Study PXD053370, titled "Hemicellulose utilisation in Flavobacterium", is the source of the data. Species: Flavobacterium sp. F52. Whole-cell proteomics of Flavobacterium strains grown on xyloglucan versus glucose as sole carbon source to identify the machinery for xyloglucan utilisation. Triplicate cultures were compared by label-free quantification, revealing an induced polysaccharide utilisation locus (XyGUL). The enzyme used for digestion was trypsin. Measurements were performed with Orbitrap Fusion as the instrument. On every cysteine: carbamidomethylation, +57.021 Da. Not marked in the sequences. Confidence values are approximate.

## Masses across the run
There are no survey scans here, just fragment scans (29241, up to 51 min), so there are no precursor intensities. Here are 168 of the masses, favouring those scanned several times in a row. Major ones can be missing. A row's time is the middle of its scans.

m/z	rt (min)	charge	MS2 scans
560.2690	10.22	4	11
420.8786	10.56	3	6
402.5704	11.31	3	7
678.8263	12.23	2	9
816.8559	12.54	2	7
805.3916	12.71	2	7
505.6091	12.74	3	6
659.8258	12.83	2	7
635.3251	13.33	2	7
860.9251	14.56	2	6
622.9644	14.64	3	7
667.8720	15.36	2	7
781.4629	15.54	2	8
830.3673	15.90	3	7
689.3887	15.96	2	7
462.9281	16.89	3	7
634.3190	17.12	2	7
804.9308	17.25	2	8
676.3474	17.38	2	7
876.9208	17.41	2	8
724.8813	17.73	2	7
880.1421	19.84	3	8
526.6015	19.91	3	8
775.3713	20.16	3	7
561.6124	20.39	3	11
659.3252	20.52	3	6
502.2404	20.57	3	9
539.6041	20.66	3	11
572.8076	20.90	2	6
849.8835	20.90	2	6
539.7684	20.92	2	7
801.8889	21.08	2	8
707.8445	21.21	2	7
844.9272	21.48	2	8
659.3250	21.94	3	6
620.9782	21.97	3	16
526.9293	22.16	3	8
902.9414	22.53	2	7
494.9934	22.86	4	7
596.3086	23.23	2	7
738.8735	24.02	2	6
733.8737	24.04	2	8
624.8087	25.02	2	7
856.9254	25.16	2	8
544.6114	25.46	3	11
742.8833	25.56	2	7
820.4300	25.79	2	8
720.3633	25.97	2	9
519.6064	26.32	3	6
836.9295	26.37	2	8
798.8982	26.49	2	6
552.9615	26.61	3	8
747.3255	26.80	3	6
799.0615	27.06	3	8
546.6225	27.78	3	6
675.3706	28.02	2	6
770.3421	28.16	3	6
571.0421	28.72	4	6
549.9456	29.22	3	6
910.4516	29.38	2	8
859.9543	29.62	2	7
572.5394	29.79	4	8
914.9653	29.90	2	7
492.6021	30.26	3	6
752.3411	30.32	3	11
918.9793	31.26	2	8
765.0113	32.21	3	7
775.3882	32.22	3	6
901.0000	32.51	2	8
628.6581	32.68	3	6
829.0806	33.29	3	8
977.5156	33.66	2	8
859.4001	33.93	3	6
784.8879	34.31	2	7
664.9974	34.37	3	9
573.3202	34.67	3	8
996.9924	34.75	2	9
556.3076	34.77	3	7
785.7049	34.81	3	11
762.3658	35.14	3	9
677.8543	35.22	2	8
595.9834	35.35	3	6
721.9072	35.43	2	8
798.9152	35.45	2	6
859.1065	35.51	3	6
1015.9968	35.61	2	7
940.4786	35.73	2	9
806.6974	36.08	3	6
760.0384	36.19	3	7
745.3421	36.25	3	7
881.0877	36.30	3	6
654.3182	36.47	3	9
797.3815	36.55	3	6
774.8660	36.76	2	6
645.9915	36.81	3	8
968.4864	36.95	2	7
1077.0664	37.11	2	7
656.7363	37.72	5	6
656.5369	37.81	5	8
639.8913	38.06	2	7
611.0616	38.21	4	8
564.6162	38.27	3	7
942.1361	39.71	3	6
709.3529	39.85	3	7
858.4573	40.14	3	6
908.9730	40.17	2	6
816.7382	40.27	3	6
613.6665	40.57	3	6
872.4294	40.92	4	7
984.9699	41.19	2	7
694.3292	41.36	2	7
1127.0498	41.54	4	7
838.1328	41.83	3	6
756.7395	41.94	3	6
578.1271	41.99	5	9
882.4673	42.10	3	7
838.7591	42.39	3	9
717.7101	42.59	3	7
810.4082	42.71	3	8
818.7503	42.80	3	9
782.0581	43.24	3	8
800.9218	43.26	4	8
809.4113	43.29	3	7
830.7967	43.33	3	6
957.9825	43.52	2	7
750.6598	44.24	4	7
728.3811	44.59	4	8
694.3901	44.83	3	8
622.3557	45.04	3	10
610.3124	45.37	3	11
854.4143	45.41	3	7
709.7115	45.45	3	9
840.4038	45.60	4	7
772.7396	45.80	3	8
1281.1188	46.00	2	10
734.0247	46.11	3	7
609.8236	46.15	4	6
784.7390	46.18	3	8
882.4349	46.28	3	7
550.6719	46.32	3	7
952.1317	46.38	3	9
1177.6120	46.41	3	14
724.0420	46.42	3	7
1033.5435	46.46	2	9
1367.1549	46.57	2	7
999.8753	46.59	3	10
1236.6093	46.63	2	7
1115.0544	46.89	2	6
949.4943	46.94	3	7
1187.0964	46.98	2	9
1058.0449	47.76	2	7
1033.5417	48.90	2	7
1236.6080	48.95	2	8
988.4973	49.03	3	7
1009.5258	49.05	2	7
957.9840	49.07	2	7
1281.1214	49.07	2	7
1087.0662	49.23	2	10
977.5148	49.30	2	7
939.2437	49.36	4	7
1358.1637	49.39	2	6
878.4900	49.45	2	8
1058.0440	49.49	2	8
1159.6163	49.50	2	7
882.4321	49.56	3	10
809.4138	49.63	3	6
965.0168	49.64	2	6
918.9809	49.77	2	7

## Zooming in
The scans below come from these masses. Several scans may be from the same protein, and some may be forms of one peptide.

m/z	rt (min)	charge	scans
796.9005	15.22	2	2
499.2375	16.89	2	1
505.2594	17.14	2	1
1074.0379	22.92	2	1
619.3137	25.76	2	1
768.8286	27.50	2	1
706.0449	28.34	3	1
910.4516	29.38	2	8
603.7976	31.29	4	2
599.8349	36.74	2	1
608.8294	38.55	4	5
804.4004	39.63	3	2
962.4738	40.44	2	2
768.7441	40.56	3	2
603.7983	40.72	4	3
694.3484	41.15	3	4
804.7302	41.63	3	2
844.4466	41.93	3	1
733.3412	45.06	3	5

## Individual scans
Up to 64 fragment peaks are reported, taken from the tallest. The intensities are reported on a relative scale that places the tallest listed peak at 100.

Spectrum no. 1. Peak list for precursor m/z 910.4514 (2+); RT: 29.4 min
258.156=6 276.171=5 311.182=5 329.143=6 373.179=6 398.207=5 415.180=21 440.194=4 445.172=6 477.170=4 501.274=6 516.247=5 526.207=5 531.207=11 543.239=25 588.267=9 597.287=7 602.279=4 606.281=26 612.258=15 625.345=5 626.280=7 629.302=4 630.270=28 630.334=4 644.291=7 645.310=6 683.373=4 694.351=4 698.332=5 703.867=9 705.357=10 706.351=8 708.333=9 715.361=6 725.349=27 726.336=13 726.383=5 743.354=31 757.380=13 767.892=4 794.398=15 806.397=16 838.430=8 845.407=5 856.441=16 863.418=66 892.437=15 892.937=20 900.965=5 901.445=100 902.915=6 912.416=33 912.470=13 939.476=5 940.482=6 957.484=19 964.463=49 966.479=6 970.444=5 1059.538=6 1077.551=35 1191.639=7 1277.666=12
Peptide call: VDAEQSILTGTVSQDTR (0.99)
Marked peaks: 606.281 is y5 | 806.397 is y7 | 863.418 is y8 | 964.463 is y9 | 1077.551 is y10 | 1277.666 is y12 | 767.892 is y14++ | 415.180 is b4 | 543.239 is b5 | 630.270 is b6 | 743.354 is b7 | 856.441 is b8 | 957.484 is b9 | 258.156 is y2-H2O | 373.179 is y3-H2O | 588.267 is y5-H2O | 845.407 is y8-H2O | 1059.538 is y10-H2O | 630.334 is y12-H2O++ | 794.398 is y15-H2O++ | 526.207 is b5-NH3 | 612.258 is b6-H2O | 725.349 is b7-H2O | 838.430 is b8-H2O | 939.476 is b9-H2O | 602.279 is a6 | 715.361 is a7 | 901.445 is prec-H2O++ | 329.143 is int. AEQ | 940.482 is b9-H2O M+1

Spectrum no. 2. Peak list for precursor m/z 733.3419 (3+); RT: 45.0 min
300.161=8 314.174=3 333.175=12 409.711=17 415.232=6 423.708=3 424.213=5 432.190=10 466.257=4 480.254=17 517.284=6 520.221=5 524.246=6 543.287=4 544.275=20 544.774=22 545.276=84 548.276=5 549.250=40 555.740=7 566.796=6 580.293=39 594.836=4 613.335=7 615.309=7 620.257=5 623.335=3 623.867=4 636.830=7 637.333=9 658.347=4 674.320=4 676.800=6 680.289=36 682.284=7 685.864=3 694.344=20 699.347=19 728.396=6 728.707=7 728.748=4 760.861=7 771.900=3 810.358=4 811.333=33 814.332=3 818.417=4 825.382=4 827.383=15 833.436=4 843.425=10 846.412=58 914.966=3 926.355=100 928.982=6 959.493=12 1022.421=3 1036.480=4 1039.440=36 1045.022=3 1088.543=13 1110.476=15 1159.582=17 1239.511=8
Peptide call: KDGMIPGFIEALDMMTDGEK (0.99)
Marked peaks: 333.175 is y3 | 549.250 is y5 | 680.289 is y6 | 811.333 is y7 | 926.355 is y8 | 1039.440 is y9 | 520.221 is y9++ | 1110.476 is y10 | 555.740 is y10++ | 1239.511 is y11 | 620.257 is y11++ | 676.800 is y12++ | 827.383 is y15++ | 432.190 is b4 | 545.276 is b5 | 699.347 is b7 | 846.412 is b8 | 423.708 is b8++ | 959.493 is b9 | 480.254 is b9++ | 1088.543 is b10 | 544.774 is b10++ | 1159.582 is b11 | 580.293 is b11++ | 636.830 is b12++ | 694.344 is b13++ | 825.382 is b15++ | 1022.421 is y9-NH3 | 818.417 is a8 | 415.232 is int. IPGF | 544.275 is int. PGFIE | 615.309 is int. PGFIEA | 637.333 is b12++ M+1

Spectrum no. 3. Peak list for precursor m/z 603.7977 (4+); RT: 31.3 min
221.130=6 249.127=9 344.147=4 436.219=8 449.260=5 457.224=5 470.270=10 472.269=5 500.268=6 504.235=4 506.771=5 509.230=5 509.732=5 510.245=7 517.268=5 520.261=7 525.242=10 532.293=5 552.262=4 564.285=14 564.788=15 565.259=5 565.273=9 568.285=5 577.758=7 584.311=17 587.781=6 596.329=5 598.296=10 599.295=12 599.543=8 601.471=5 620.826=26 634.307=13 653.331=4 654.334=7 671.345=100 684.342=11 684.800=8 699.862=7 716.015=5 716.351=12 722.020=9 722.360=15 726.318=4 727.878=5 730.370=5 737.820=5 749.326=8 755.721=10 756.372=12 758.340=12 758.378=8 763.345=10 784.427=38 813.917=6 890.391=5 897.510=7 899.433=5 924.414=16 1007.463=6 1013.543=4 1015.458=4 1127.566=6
Peptide call: FTNATHNLDGTLN[+0.9840]DLLSNVSHK (0.98)
Marked peaks: 470.270 is y4 | 584.311 is y5 | 671.345 is y6 | 784.427 is y7 | 897.510 is y8 | 449.260 is y8++ | 506.771 is y9++ | 1127.566 is y10 | 564.285 is y10++ | 620.826 is y11++ | 699.862 is y13++ | 813.917 is y15++ | 722.020 is y20+++ | 899.433 is b8 | 758.340 is b14++ | 653.331 is y6-H2O | 577.758 is b11-H2O++ | 634.307 is b12-H2O++ | 749.326 is b14-H2O++ | 221.130 is a2 | 599.295 is prec-H2O++++ | 599.543 is prec-NH3++++ | 457.224 is int. LN[+0.9840]DL | 564.788 is y10++ M+1 | 722.360 is y20+++ M+1

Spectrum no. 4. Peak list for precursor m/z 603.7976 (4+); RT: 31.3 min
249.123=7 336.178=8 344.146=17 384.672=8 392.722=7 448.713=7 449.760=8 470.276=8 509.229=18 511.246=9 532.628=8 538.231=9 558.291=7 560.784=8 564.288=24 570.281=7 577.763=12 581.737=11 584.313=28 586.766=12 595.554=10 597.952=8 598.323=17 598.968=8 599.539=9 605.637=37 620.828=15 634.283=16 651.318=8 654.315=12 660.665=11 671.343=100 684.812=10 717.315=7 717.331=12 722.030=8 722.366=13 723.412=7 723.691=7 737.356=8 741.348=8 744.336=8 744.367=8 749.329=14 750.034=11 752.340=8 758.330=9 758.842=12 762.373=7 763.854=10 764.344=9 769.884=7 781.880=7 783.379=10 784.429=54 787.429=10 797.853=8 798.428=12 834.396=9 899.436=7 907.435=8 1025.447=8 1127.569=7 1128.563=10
The same precursor as scan 3 and at about the same time. Recurring here: that scan's y4, y5, y6, y7, y10, y10++, y11++ and y20+++.
Peptide call: FTNATHNLDGTLN[+0.9840]DLLSNVSHK (0.85)
Marked peaks: 470.276 is y4 | 584.313 is y5 | 671.343 is y6 | 336.178 is y6++ | 784.429 is y7 | 392.722 is y7++ | 1127.569 is y10 | 564.288 is y10++ | 620.828 is y11++ | 722.030 is y20+++ | 249.123 is b2 | 899.436 is b8 | 586.766 is b11++ | 758.330 is b14++ | 654.315 is y6-NH3 | 384.672 is b7-H2O++ | 577.763 is b11-H2O++ | 749.329 is b14-H2O++ | 599.539 is prec-NH3++++ | 344.146 is int. LN[+0.9840]D | 722.366 is y20+++ M+1 | 1128.563 is y10 M+1

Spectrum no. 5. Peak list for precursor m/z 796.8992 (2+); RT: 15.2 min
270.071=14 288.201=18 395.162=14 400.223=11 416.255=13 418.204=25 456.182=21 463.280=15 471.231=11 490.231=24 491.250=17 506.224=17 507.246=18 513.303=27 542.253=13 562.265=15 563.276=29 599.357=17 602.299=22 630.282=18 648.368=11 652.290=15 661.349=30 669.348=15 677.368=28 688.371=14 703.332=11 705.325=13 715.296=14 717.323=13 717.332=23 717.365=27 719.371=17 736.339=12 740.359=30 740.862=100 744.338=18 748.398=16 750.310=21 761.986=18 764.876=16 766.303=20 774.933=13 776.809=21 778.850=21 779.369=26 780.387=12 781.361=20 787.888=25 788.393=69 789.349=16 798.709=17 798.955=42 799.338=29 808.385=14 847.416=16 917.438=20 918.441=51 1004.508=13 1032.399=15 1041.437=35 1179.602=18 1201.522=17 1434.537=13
Peptide call: IKGDVYAEQVNNSR (0.90)
Marked peaks: 490.231 is y4 | 717.365 is y6 | 917.438 is y8 | 740.359 is y13++ | 513.303 is b5 | 1004.508 is b9 | 787.888 is prec-H2O++ | 788.393 is prec-NH3++

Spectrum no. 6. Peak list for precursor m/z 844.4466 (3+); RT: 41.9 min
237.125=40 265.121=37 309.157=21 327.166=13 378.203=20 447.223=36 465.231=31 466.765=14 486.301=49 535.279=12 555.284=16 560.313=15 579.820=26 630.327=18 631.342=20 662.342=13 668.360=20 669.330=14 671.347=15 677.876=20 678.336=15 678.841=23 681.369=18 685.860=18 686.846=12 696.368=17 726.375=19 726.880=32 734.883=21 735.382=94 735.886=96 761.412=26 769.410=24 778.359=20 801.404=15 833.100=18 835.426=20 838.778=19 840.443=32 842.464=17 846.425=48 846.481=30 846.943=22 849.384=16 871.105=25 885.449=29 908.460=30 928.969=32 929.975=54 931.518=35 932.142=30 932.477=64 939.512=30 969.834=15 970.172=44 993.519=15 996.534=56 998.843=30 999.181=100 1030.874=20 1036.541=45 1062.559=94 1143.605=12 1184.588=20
Peptide call: KTGFIDVVAMPQTFGVATIYSASK (0.99)
Marked peaks: 555.284 is y5 | 668.360 is y6 | 769.410 is y7 | 840.443 is y8 | 939.512 is y9 | 996.534 is y10 | 1143.605 is y11 | 686.846 is y13++ | 735.382 is y14++ | 662.342 is b6 | 761.412 is b7 | 931.518 is b9 | 1062.559 is b10 | 932.477 is b18++ | 678.336 is y13-NH3++ | 726.375 is y14-H2O++ | 726.880 is y14-NH3++ | 842.464 is b8-H2O | 685.860 is b13-H2O++ | 1184.588 is b23-NH3++ | 838.778 is prec-NH3+++ | 309.157 is int. PQT-H2O | 327.166 is int. PQT | 378.203 is int. TIY | 465.231 is int. TIYS | 630.327 is int. PQTFGV | 678.841 is y13-NH3++ M+1 | 735.886 is y14++ M+1

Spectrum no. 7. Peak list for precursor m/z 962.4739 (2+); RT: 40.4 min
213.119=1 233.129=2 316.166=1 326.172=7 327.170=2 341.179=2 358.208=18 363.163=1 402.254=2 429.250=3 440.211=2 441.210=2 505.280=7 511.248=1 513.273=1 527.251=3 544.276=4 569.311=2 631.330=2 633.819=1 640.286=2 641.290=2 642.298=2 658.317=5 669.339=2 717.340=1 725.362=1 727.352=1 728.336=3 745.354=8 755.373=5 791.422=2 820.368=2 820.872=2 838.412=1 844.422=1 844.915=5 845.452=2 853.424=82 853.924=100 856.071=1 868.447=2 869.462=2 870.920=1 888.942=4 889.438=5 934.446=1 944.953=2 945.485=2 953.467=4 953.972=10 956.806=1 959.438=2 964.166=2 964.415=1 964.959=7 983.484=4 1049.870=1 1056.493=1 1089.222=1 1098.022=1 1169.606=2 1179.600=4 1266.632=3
Peptide call: FAPLDNSPVDISYFPNK (0.99)
Marked peaks: 358.208 is y3 | 505.280 is y4 | 755.373 is y6 | 868.447 is y7 | 983.484 is y8 | 1179.600 is y10 | 1266.632 is y11 | 633.819 is y11++ | 853.424 is y15++ | 888.942 is y16++ | 316.166 is b3 | 429.250 is b4 | 544.276 is b5 | 658.317 is b6 | 745.354 is b7 | 1056.493 is b10 | 341.179 is y3-NH3 | 844.422 is y15-H2O++ | 844.915 is y15-NH3++ | 641.290 is b6-NH3 | 953.467 is prec-H2O++ | 953.972 is prec-NH3++ | 326.172 is int. PLD | 440.211 is int. PLDN | 853.924 is y15++ M+1 | 889.438 is y16++ M+1

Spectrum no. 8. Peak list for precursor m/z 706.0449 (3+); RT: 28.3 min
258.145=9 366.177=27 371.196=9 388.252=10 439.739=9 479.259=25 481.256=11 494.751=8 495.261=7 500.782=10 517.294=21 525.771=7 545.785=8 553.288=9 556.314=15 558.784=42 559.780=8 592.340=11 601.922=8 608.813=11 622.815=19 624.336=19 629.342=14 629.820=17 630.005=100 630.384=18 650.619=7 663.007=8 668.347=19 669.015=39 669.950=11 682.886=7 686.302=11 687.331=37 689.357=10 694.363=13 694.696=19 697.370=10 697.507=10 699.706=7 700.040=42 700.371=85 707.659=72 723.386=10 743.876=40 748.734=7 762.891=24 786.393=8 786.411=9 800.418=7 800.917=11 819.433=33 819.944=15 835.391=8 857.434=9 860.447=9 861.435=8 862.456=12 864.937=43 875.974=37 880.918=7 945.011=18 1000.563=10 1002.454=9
Peptide call: IDHLIMHQQQELIEIQK (0.99)
Marked peaks: 388.252 is y3 | 517.294 is y4 | 630.384 is y5 | 1000.563 is y8 | 500.782 is y8++ | 697.370 is y11++ | 762.891 is y12++ | 819.433 is y13++ | 875.974 is y14++ | 630.005 is y15+++ | 668.347 is y16+++ | 366.177 is b3 | 479.259 is b4 | 592.340 is b5 | 723.386 is b6 | 860.447 is b7 | 494.751 is b8++ | 558.784 is b9++ | 622.815 is b10++ | 687.331 is b11++ | 743.876 is b12++ | 800.418 is b13++ | 864.937 is b14++ | 258.145 is y2-NH3 | 556.314 is y9-NH3++ | 700.040 is prec-H2O+++ | 700.371 is prec-NH3+++ | 800.917 is b13++ M+1

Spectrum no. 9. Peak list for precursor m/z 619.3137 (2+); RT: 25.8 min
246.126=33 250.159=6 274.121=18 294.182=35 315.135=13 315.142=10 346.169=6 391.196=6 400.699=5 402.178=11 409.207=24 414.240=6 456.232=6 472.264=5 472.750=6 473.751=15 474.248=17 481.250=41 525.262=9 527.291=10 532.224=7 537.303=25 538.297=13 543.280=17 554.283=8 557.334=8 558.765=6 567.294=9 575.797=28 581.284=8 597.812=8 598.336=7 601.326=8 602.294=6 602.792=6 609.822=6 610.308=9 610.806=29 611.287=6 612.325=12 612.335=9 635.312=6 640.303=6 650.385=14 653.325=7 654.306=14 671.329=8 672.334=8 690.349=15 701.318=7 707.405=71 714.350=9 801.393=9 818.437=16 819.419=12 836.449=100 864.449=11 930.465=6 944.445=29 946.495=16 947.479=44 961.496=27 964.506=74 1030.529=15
Peptide call: SWQEGLKDFK (0.99)
Marked peaks: 294.182 is y2 | 409.207 is y3 | 537.303 is y4 | 650.385 is y5 | 707.405 is y6 | 836.449 is y7 | 964.506 is y8 | 575.797 is y9++ | 274.121 is b2 | 402.178 is b3 | 701.318 is b6 | 944.445 is b8 | 391.196 is y3-H2O | 818.437 is y7-H2O | 819.419 is y7-NH3 | 946.495 is y8-H2O | 947.479 is y8-NH3 | 473.751 is y8-H2O++ | 474.248 is y8-NH3++ | 246.126 is a2 | 610.308 is prec-H2O++ | 610.806 is prec-NH3++ | 315.142 is int. WQ

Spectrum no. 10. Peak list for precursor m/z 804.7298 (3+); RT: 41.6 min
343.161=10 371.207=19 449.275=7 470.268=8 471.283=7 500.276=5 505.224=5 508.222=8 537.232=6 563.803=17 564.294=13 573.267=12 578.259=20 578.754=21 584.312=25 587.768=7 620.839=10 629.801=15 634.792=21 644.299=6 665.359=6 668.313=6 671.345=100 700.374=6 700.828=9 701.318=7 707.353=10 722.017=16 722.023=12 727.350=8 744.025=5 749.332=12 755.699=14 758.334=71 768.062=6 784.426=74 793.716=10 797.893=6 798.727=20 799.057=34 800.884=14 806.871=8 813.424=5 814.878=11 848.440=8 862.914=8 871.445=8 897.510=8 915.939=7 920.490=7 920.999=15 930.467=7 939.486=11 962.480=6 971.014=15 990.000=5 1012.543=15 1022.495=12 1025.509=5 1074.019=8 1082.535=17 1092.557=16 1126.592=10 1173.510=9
The same neutral mass as scan 3, at another charge, but 10 min later. A modification may sit on another residue here, which would move the fragments between the two sites. Shared peaks include that scan's b14++, y4, y5, y6, y7, y8 and y20+++.
Peptide call: FTNATHN[+0.9840]LDGTLNDLLSNVSHK (0.90)
Marked peaks: 371.207 is y3 | 470.268 is y4 | 584.312 is y5 | 671.345 is y6 | 784.426 is y7 | 897.510 is y8 | 1012.543 is y9 | 1126.592 is y10 | 563.803 is y10++ | 813.424 is y15++ | 939.486 is y17++ | 990.000 is y18++ | 1025.509 is y19++ | 1082.535 is y20++ | 722.023 is y20+++ | 508.222 is b9++ | 1173.510 is b11 | 700.828 is b13++ | 758.334 is b14++ | 814.878 is b15++ | 930.467 is y17-H2O++ | 1074.019 is y20-NH3++ | 578.259 is b11-H2O++ | 578.754 is b11-NH3++ | 634.792 is b12-H2O++ | 749.332 is b14-H2O++ | 862.914 is b16-NH3++ | 798.727 is prec-H2O+++ | 799.057 is prec-NH3+++ | 343.161 is int. LND

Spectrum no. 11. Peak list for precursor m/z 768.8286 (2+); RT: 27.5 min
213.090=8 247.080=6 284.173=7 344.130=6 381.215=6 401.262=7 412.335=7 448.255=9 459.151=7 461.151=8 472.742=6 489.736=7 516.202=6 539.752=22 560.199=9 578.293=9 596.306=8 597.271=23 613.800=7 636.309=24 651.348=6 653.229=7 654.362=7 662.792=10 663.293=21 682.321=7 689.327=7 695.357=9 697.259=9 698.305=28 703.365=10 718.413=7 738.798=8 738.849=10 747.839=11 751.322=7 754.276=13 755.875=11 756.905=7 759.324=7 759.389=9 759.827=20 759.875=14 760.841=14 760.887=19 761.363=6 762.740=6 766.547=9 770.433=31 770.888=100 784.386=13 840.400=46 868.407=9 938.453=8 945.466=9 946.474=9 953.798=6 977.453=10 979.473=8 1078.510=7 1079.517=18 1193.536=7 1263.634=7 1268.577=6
Peptide call: [+26.0157]-DAMDTHGFGMSSVR (0.85)
Marked peaks: 448.255 is y4 | 636.309 is y6 | 840.400 is y8 | 977.453 is y9 | 1078.510 is y10 | 539.752 is y10++ | 1193.536 is y11 | 597.271 is y11++ | 662.792 is y12++ | 698.305 is y13++ | 213.090 is b2 | 344.130 is b3 | 459.151 is b4 | 560.199 is b5 | 697.259 is b6 | 754.276 is b7 | 759.827 is prec-H2O++

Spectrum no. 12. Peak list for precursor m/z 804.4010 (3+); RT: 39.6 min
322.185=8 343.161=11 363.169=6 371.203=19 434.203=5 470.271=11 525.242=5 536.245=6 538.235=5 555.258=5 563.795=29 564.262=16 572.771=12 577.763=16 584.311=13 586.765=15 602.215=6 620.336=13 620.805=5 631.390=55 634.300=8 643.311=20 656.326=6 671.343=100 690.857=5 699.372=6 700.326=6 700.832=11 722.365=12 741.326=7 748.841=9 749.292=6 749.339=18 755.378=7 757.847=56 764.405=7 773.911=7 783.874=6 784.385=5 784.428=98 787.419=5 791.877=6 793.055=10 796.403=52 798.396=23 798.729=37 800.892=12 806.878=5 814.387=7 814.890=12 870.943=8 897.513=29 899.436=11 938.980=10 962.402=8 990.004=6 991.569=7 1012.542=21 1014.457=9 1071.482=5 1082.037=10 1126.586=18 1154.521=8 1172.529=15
Against scan 4, the neutral mass is about 0.98 Da lighter. The peaks in common include that scan's b8, b11++, y4, y5, y6 and y7. Shifted by that mass, divided by the ion's charge: scan 4's b14++ to 757.847, y10 to 1126.586, y10++ to 563.795, y11++ to 620.336.
Peptide call: FTNATHNLDGTLNDLLSNVSHK (0.99)
Marked peaks: 371.203 is y3 | 470.271 is y4 | 584.311 is y5 | 671.343 is y6 | 784.428 is y7 | 897.513 is y8 | 1012.542 is y9 | 1126.586 is y10 | 563.795 is y10++ | 620.336 is y11++ | 699.372 is y13++ | 938.980 is y17++ | 1082.037 is y20++ | 755.378 is y21+++ | 363.169 is b3 | 434.203 is b4 | 899.436 is b8 | 1014.457 is b9 | 1071.482 is b10 | 536.245 is b10++ | 1172.529 is b11 | 586.765 is b11++ | 643.311 is b12++ | 700.326 is b13++ | 757.847 is b14++ | 814.387 is b15++ | 690.857 is y13-NH3++ | 1154.521 is b11-H2O | 577.763 is b11-H2O++ | 634.300 is b12-H2O++ | 748.841 is b14-H2O++ | 749.339 is b14-NH3++ | 798.396 is prec-H2O+++ | 798.729 is prec-NH3+++ | 343.161 is int. NLD | 814.890 is b15++ M+1

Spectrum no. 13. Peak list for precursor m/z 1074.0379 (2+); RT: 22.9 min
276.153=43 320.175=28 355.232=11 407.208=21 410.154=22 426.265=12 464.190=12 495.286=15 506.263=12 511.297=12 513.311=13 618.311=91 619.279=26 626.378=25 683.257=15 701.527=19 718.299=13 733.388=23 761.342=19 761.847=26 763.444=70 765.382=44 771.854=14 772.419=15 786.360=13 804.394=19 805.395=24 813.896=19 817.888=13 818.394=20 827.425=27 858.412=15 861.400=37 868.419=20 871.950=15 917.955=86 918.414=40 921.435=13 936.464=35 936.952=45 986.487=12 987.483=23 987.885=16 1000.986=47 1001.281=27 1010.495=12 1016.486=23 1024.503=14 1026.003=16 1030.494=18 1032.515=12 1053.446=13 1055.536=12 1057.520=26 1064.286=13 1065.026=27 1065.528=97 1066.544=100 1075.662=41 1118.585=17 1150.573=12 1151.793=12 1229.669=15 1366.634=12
Peptide call: VNVISIHSEHINADNVEEK (0.99)
Marked peaks: 276.153 is y2 | 618.311 is y5 | 918.414 is y8 | 761.342 is y13++ | 817.888 is y14++ | 861.400 is y15++ | 917.955 is y16++ | 1024.503 is y18++ | 426.265 is b4 | 513.311 is b5 | 626.378 is b6 | 763.444 is b7 | 1229.669 is b11 | 765.382 is b14++ | 871.950 is b16++ | 936.464 is b17++ | 1000.986 is b18++ | 786.360 is y7-H2O | 1366.634 is y12-H2O | 495.286 is b5-H2O | 813.896 is b15-NH3++ | 1065.026 is prec-H2O++ | 1065.528 is prec-NH3++ | 761.847 is y13++ M+1 | 818.394 is y14++ M+1

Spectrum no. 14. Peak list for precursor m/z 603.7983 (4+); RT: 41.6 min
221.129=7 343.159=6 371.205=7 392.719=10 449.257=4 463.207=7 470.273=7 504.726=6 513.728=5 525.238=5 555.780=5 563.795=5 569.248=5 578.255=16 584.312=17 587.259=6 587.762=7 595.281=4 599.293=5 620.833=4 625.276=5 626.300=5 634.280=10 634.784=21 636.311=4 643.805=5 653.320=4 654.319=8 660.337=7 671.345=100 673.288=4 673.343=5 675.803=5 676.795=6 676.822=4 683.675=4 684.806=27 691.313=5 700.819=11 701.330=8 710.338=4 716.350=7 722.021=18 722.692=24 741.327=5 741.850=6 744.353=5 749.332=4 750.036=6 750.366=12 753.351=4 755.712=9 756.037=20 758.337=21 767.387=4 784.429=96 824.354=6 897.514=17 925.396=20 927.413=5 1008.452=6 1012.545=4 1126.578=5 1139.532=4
Peptide call: FTN[+0.9840]ATHNLDGTLNDLLSNVSHK (0.50); or FTNATHN[+0.9840]LDGTLNDLLSNVSHK (0.40)
Localization is not certain.
Marked peaks under the best match: 371.205 is y3 | 470.273 is y4 | 584.312 is y5 | 671.345 is y6 | 784.429 is y7 | 392.719 is y7++ | 897.514 is y8 | 449.257 is y8++ | 1012.545 is y9 | 1126.578 is y10 | 563.795 is y10++ | 683.675 is y19+++ | 722.021 is y20+++ | 755.712 is y21+++ | 673.288 is b6 | 587.259 is b11++ | 643.805 is b12++ | 700.819 is b13++ | 758.337 is b14++ | 756.037 is b21+++ | 654.319 is y6-NH3 | 578.255 is b11-H2O++ | 749.332 is b14-H2O++ | 221.129 is a2 | 599.293 is prec-H2O++++ | 343.159 is int. NLD | 587.762 is b11++ M+1

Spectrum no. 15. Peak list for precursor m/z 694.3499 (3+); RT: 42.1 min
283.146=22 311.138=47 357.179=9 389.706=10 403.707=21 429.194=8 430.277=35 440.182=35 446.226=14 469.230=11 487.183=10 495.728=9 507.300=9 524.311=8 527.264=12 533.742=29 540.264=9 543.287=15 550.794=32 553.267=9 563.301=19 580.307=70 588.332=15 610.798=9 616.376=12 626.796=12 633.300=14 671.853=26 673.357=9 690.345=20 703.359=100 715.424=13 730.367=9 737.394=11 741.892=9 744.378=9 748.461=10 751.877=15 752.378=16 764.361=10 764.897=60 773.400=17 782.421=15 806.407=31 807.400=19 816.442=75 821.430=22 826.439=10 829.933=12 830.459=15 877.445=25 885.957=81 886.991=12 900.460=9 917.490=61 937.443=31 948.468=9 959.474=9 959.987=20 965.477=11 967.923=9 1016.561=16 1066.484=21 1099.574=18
Peptide call: YFEIWKDPWIDAEIQK (0.99)
Marked peaks: 588.332 is y5 | 703.359 is y6 | 816.442 is y7 | 1099.574 is y9 | 671.853 is y11++ | 764.897 is y12++ | 821.430 is y13++ | 885.957 is y14++ | 959.474 is y15++ | 311.138 is b2 | 440.182 is b3 | 553.267 is b4 | 540.264 is b8++ | 633.300 is b9++ | 877.445 is y14-NH3++ | 283.146 is a2 | 429.194 is int. IDAE | 543.287 is int. IWKD
Probably mixed in: HDLTLPEMEVSDIENIVK, 3+, precursor 694.68. Ions: 580.307 is b5 | 806.407 is b7 | 830.459 is y7 | 917.490 is y8 | 937.443 is b8 | 1016.561 is y9 | 1066.484 is b9

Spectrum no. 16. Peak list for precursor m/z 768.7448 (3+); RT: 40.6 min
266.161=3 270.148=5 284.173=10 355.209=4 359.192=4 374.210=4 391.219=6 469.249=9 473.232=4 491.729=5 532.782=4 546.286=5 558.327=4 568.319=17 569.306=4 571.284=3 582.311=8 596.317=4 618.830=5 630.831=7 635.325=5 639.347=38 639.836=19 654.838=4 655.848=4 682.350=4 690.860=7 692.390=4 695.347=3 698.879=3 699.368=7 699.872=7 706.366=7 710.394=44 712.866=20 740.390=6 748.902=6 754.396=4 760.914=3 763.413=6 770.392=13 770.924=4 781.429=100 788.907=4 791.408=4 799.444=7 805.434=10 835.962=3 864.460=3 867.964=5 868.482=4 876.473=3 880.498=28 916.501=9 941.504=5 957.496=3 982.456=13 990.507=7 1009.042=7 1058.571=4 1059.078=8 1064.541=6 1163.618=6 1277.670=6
Peptide call: STVANPHPIFVNFVAAAVNAHK (0.99)
Marked peaks: 284.173 is y2 | 355.209 is y3 | 469.249 is y4 | 568.319 is y5 | 639.347 is y6 | 710.394 is y7 | 781.429 is y8 | 391.219 is y8++ | 880.498 is y9 | 799.444 is y15++ | 867.964 is y16++ | 916.501 is y17++ | 1009.042 is y19++ | 1058.571 is y20++ | 359.192 is b4 | 473.232 is b5 | 1064.541 is b10 | 532.782 is b10++ | 1163.618 is b11 | 582.311 is b11++ | 1277.670 is b12 | 712.866 is b13++ | 266.161 is y2-H2O | 270.148 is b3-H2O | 630.831 is b12-NH3++ | 788.907 is b15-H2O++ | 1059.078 is y20++ M+1

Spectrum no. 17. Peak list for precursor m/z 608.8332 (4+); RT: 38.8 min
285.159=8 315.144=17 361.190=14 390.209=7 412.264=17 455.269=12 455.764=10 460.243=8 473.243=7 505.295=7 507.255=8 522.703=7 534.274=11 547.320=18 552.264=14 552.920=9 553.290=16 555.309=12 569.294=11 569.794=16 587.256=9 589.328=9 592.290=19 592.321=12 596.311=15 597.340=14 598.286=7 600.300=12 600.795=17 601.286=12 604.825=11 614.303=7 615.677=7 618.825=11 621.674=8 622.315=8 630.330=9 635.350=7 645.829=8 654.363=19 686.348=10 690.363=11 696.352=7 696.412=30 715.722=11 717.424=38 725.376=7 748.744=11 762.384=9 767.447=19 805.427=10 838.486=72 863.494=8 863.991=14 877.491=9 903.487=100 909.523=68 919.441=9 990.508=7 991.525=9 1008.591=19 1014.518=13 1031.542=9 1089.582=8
Against scan 16, this peptide measures about 128.09 Da heavier. Recurring here: that scan's b5. Moved by the same mass: scan 16's y2 to 412.264 (y3 here), y4 to 597.340 (y5 here), y5 to 696.412 (y6 here), y6 to 767.447 (y7 here), y7 to 838.486 (y8 here).
Peptide call: STVANPHPIFVNFVAAAVNAHKK (0.99)
Marked peaks: 412.264 is y3 | 597.340 is y5 | 696.412 is y6 | 767.447 is y7 | 838.486 is y8 | 909.523 is y9 | 455.269 is y9++ | 1008.591 is y10 | 635.350 is y12++ | 863.494 is y16++ | 621.674 is y17+++ | 715.722 is y20+++ | 748.744 is y21+++ | 473.243 is b5 | 552.264 is b6-H2O | 630.330 is b12-H2O++ | 592.321 is int. PHPIF | 863.991 is y16++ M+1

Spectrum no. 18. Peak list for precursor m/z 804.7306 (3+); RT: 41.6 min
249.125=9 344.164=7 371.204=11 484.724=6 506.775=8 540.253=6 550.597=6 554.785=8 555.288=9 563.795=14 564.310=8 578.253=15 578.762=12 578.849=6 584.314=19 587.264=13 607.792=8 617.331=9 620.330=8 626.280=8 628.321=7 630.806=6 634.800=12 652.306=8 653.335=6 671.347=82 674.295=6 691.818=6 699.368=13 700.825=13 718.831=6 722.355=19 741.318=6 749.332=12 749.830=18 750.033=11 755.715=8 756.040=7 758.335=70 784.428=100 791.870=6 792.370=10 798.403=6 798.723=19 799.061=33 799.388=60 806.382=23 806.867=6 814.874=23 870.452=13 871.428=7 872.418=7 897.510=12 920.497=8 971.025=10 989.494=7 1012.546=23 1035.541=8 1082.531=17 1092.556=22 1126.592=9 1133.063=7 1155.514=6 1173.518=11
Same precursor as scan 10 and at about the same time. A modification may sit on another residue here, which would move the fragments between the two sites. The peaks in common include that scan's y5, y6, y7, y8, y9, y10, y10++ and y20++.
Peptide call: FTN[+0.9840]ATHNLDGTLNDLLSNVSHK (0.95)
Marked peaks: 371.204 is y3 | 584.314 is y5 | 671.347 is y6 | 784.428 is y7 | 897.510 is y8 | 1012.546 is y9 | 506.775 is y9++ | 1126.592 is y10 | 563.795 is y10++ | 620.330 is y11++ | 699.368 is y13++ | 870.452 is y16++ | 989.494 is y18++ | 1082.531 is y20++ | 1133.063 is y21++ | 249.125 is b2 | 1173.518 is b11 | 587.264 is b11++ | 700.825 is b13++ | 758.335 is b14++ | 814.874 is b15++ | 871.428 is b16++ | 653.335 is y6-H2O | 554.785 is y10-H2O++ | 555.288 is y10-NH3++ | 1155.514 is b11-H2O | 578.253 is b11-H2O++ | 634.800 is b12-H2O++ | 691.818 is b13-H2O++ | 749.332 is b14-H2O++ | 749.830 is b14-NH3++ | 806.382 is b15-NH3++ | 798.723 is prec-H2O+++ | 799.061 is prec-NH3+++ | 799.388 is prec-NH3+++ M+1

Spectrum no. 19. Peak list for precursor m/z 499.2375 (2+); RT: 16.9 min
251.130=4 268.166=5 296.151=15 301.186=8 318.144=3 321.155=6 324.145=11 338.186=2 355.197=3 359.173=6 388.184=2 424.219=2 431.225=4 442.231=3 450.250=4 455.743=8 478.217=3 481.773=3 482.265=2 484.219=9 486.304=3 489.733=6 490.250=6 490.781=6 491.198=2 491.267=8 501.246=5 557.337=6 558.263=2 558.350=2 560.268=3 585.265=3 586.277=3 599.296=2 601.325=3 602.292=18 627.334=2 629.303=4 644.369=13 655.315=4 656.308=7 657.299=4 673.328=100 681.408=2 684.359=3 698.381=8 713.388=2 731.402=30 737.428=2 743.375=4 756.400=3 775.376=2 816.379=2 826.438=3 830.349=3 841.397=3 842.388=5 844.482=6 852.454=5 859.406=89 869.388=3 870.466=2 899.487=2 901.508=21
Peptide call: HWATYYR as its M+1 isotope (0.90)
Marked peaks: 338.186 is y2 | 501.246 is y3 | 602.292 is y4 | 673.328 is y5 | 859.406 is y6 | 324.145 is b2 | 321.155 is y2-NH3 | 484.219 is y3-NH3 | 585.265 is y4-NH3 | 655.315 is y5-H2O | 656.308 is y5-NH3 | 841.397 is y6-H2O | 842.388 is y6-NH3 | 478.217 is b4-H2O | 296.151 is a2 | 489.733 is prec-H2O++ | 359.173 is int. WAT

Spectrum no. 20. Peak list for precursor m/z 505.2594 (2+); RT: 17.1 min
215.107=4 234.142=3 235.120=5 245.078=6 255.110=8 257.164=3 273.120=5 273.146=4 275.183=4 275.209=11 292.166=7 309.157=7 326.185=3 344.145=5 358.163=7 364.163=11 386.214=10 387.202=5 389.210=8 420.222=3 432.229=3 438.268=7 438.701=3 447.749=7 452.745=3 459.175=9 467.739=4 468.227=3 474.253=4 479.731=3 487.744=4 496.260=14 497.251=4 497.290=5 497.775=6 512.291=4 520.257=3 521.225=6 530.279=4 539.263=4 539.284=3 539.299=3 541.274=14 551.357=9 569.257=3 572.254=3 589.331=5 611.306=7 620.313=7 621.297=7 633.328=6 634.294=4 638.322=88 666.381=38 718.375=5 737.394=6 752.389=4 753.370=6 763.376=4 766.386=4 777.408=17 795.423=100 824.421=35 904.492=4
Peptide call: DVEDLYKK (0.90)
Marked peaks: 275.209 is y2 | 438.268 is y3 | 551.357 is y4 | 666.381 is y5 | 795.423 is y6 | 447.749 is y7++ | 344.145 is b3 | 459.175 is b4 | 572.254 is b5 | 777.408 is y6-H2O | 389.210 is y6-H2O++ | 496.260 is prec-H2O++ | 358.163 is int. EDL | 521.225 is int. EDLY

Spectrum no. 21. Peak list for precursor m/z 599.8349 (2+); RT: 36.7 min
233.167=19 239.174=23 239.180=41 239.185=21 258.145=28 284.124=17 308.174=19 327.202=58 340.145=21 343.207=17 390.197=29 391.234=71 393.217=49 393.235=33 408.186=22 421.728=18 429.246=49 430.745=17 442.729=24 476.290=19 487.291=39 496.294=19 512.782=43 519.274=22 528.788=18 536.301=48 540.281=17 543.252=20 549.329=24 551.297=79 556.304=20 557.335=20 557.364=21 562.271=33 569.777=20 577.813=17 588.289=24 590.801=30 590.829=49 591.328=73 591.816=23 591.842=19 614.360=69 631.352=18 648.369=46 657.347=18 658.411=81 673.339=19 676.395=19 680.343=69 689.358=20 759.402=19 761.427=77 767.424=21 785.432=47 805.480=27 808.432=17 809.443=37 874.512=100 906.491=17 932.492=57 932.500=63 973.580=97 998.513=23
Peptide call: none found

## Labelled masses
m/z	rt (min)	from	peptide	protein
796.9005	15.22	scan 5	IKGDVYAEQVNNSR	Efflux transporter, RND family, MFP subunit (A0A444VXL5)
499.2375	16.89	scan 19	HWATYYR as its M+1 isotope	Starch-binding associating with outer membrane (A0ABY0LZJ9)
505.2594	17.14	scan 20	DVEDLYKK	-
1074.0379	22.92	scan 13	VNVISIHSEHINADNVEEK	pyrG
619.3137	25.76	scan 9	SWQEGLKDFK	-
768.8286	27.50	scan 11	[+26.0157]-DAMDTHGFGMSSVR	kbl
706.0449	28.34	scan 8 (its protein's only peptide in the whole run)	IDHLIMHQQQELIEIQK	Putative membrane protein (A0A444VU67) (rests on one peptide)
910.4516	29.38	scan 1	VDAEQSILTGTVSQDTR	-
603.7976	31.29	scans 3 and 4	FTNATHNLDGTLN[+0.9840]DLLSNVSHK	-
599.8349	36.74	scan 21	no label	-
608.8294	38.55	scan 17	STVANPHPIFVNFVAAAVNAHKK	pyrG
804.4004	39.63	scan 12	FTNATHNLDGTLNDLLSNVSHK	-
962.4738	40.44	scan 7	FAPLDNSPVDISYFPNK	-
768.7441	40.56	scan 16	STVANPHPIFVNFVAAAVNAHK	pyrG
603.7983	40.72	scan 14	FTN[+0.9840]ATHNLDGTLNDLLSNVSHK (site uncertain)	-
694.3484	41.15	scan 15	YFEIWKDPWIDAEIQK	-
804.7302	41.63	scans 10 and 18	FTN[+0.9840]ATHNLDGTLNDLLSNVSHK	-
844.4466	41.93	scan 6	KTGFIDVVAMPQTFGVATIYSASK	ubiE
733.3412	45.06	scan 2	KDGMIPGFIEALDMMTDGEK	peptidylprolyl isomerase (A0A444VUJ9)

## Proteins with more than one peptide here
- Scans 13, 16 and 17: 3 peptides of CTP synthase (pyrG, A0A444VUG9, Flavobacterium anhuiense). These scans cover residues 327-345 and 515-537 of its 537 residues.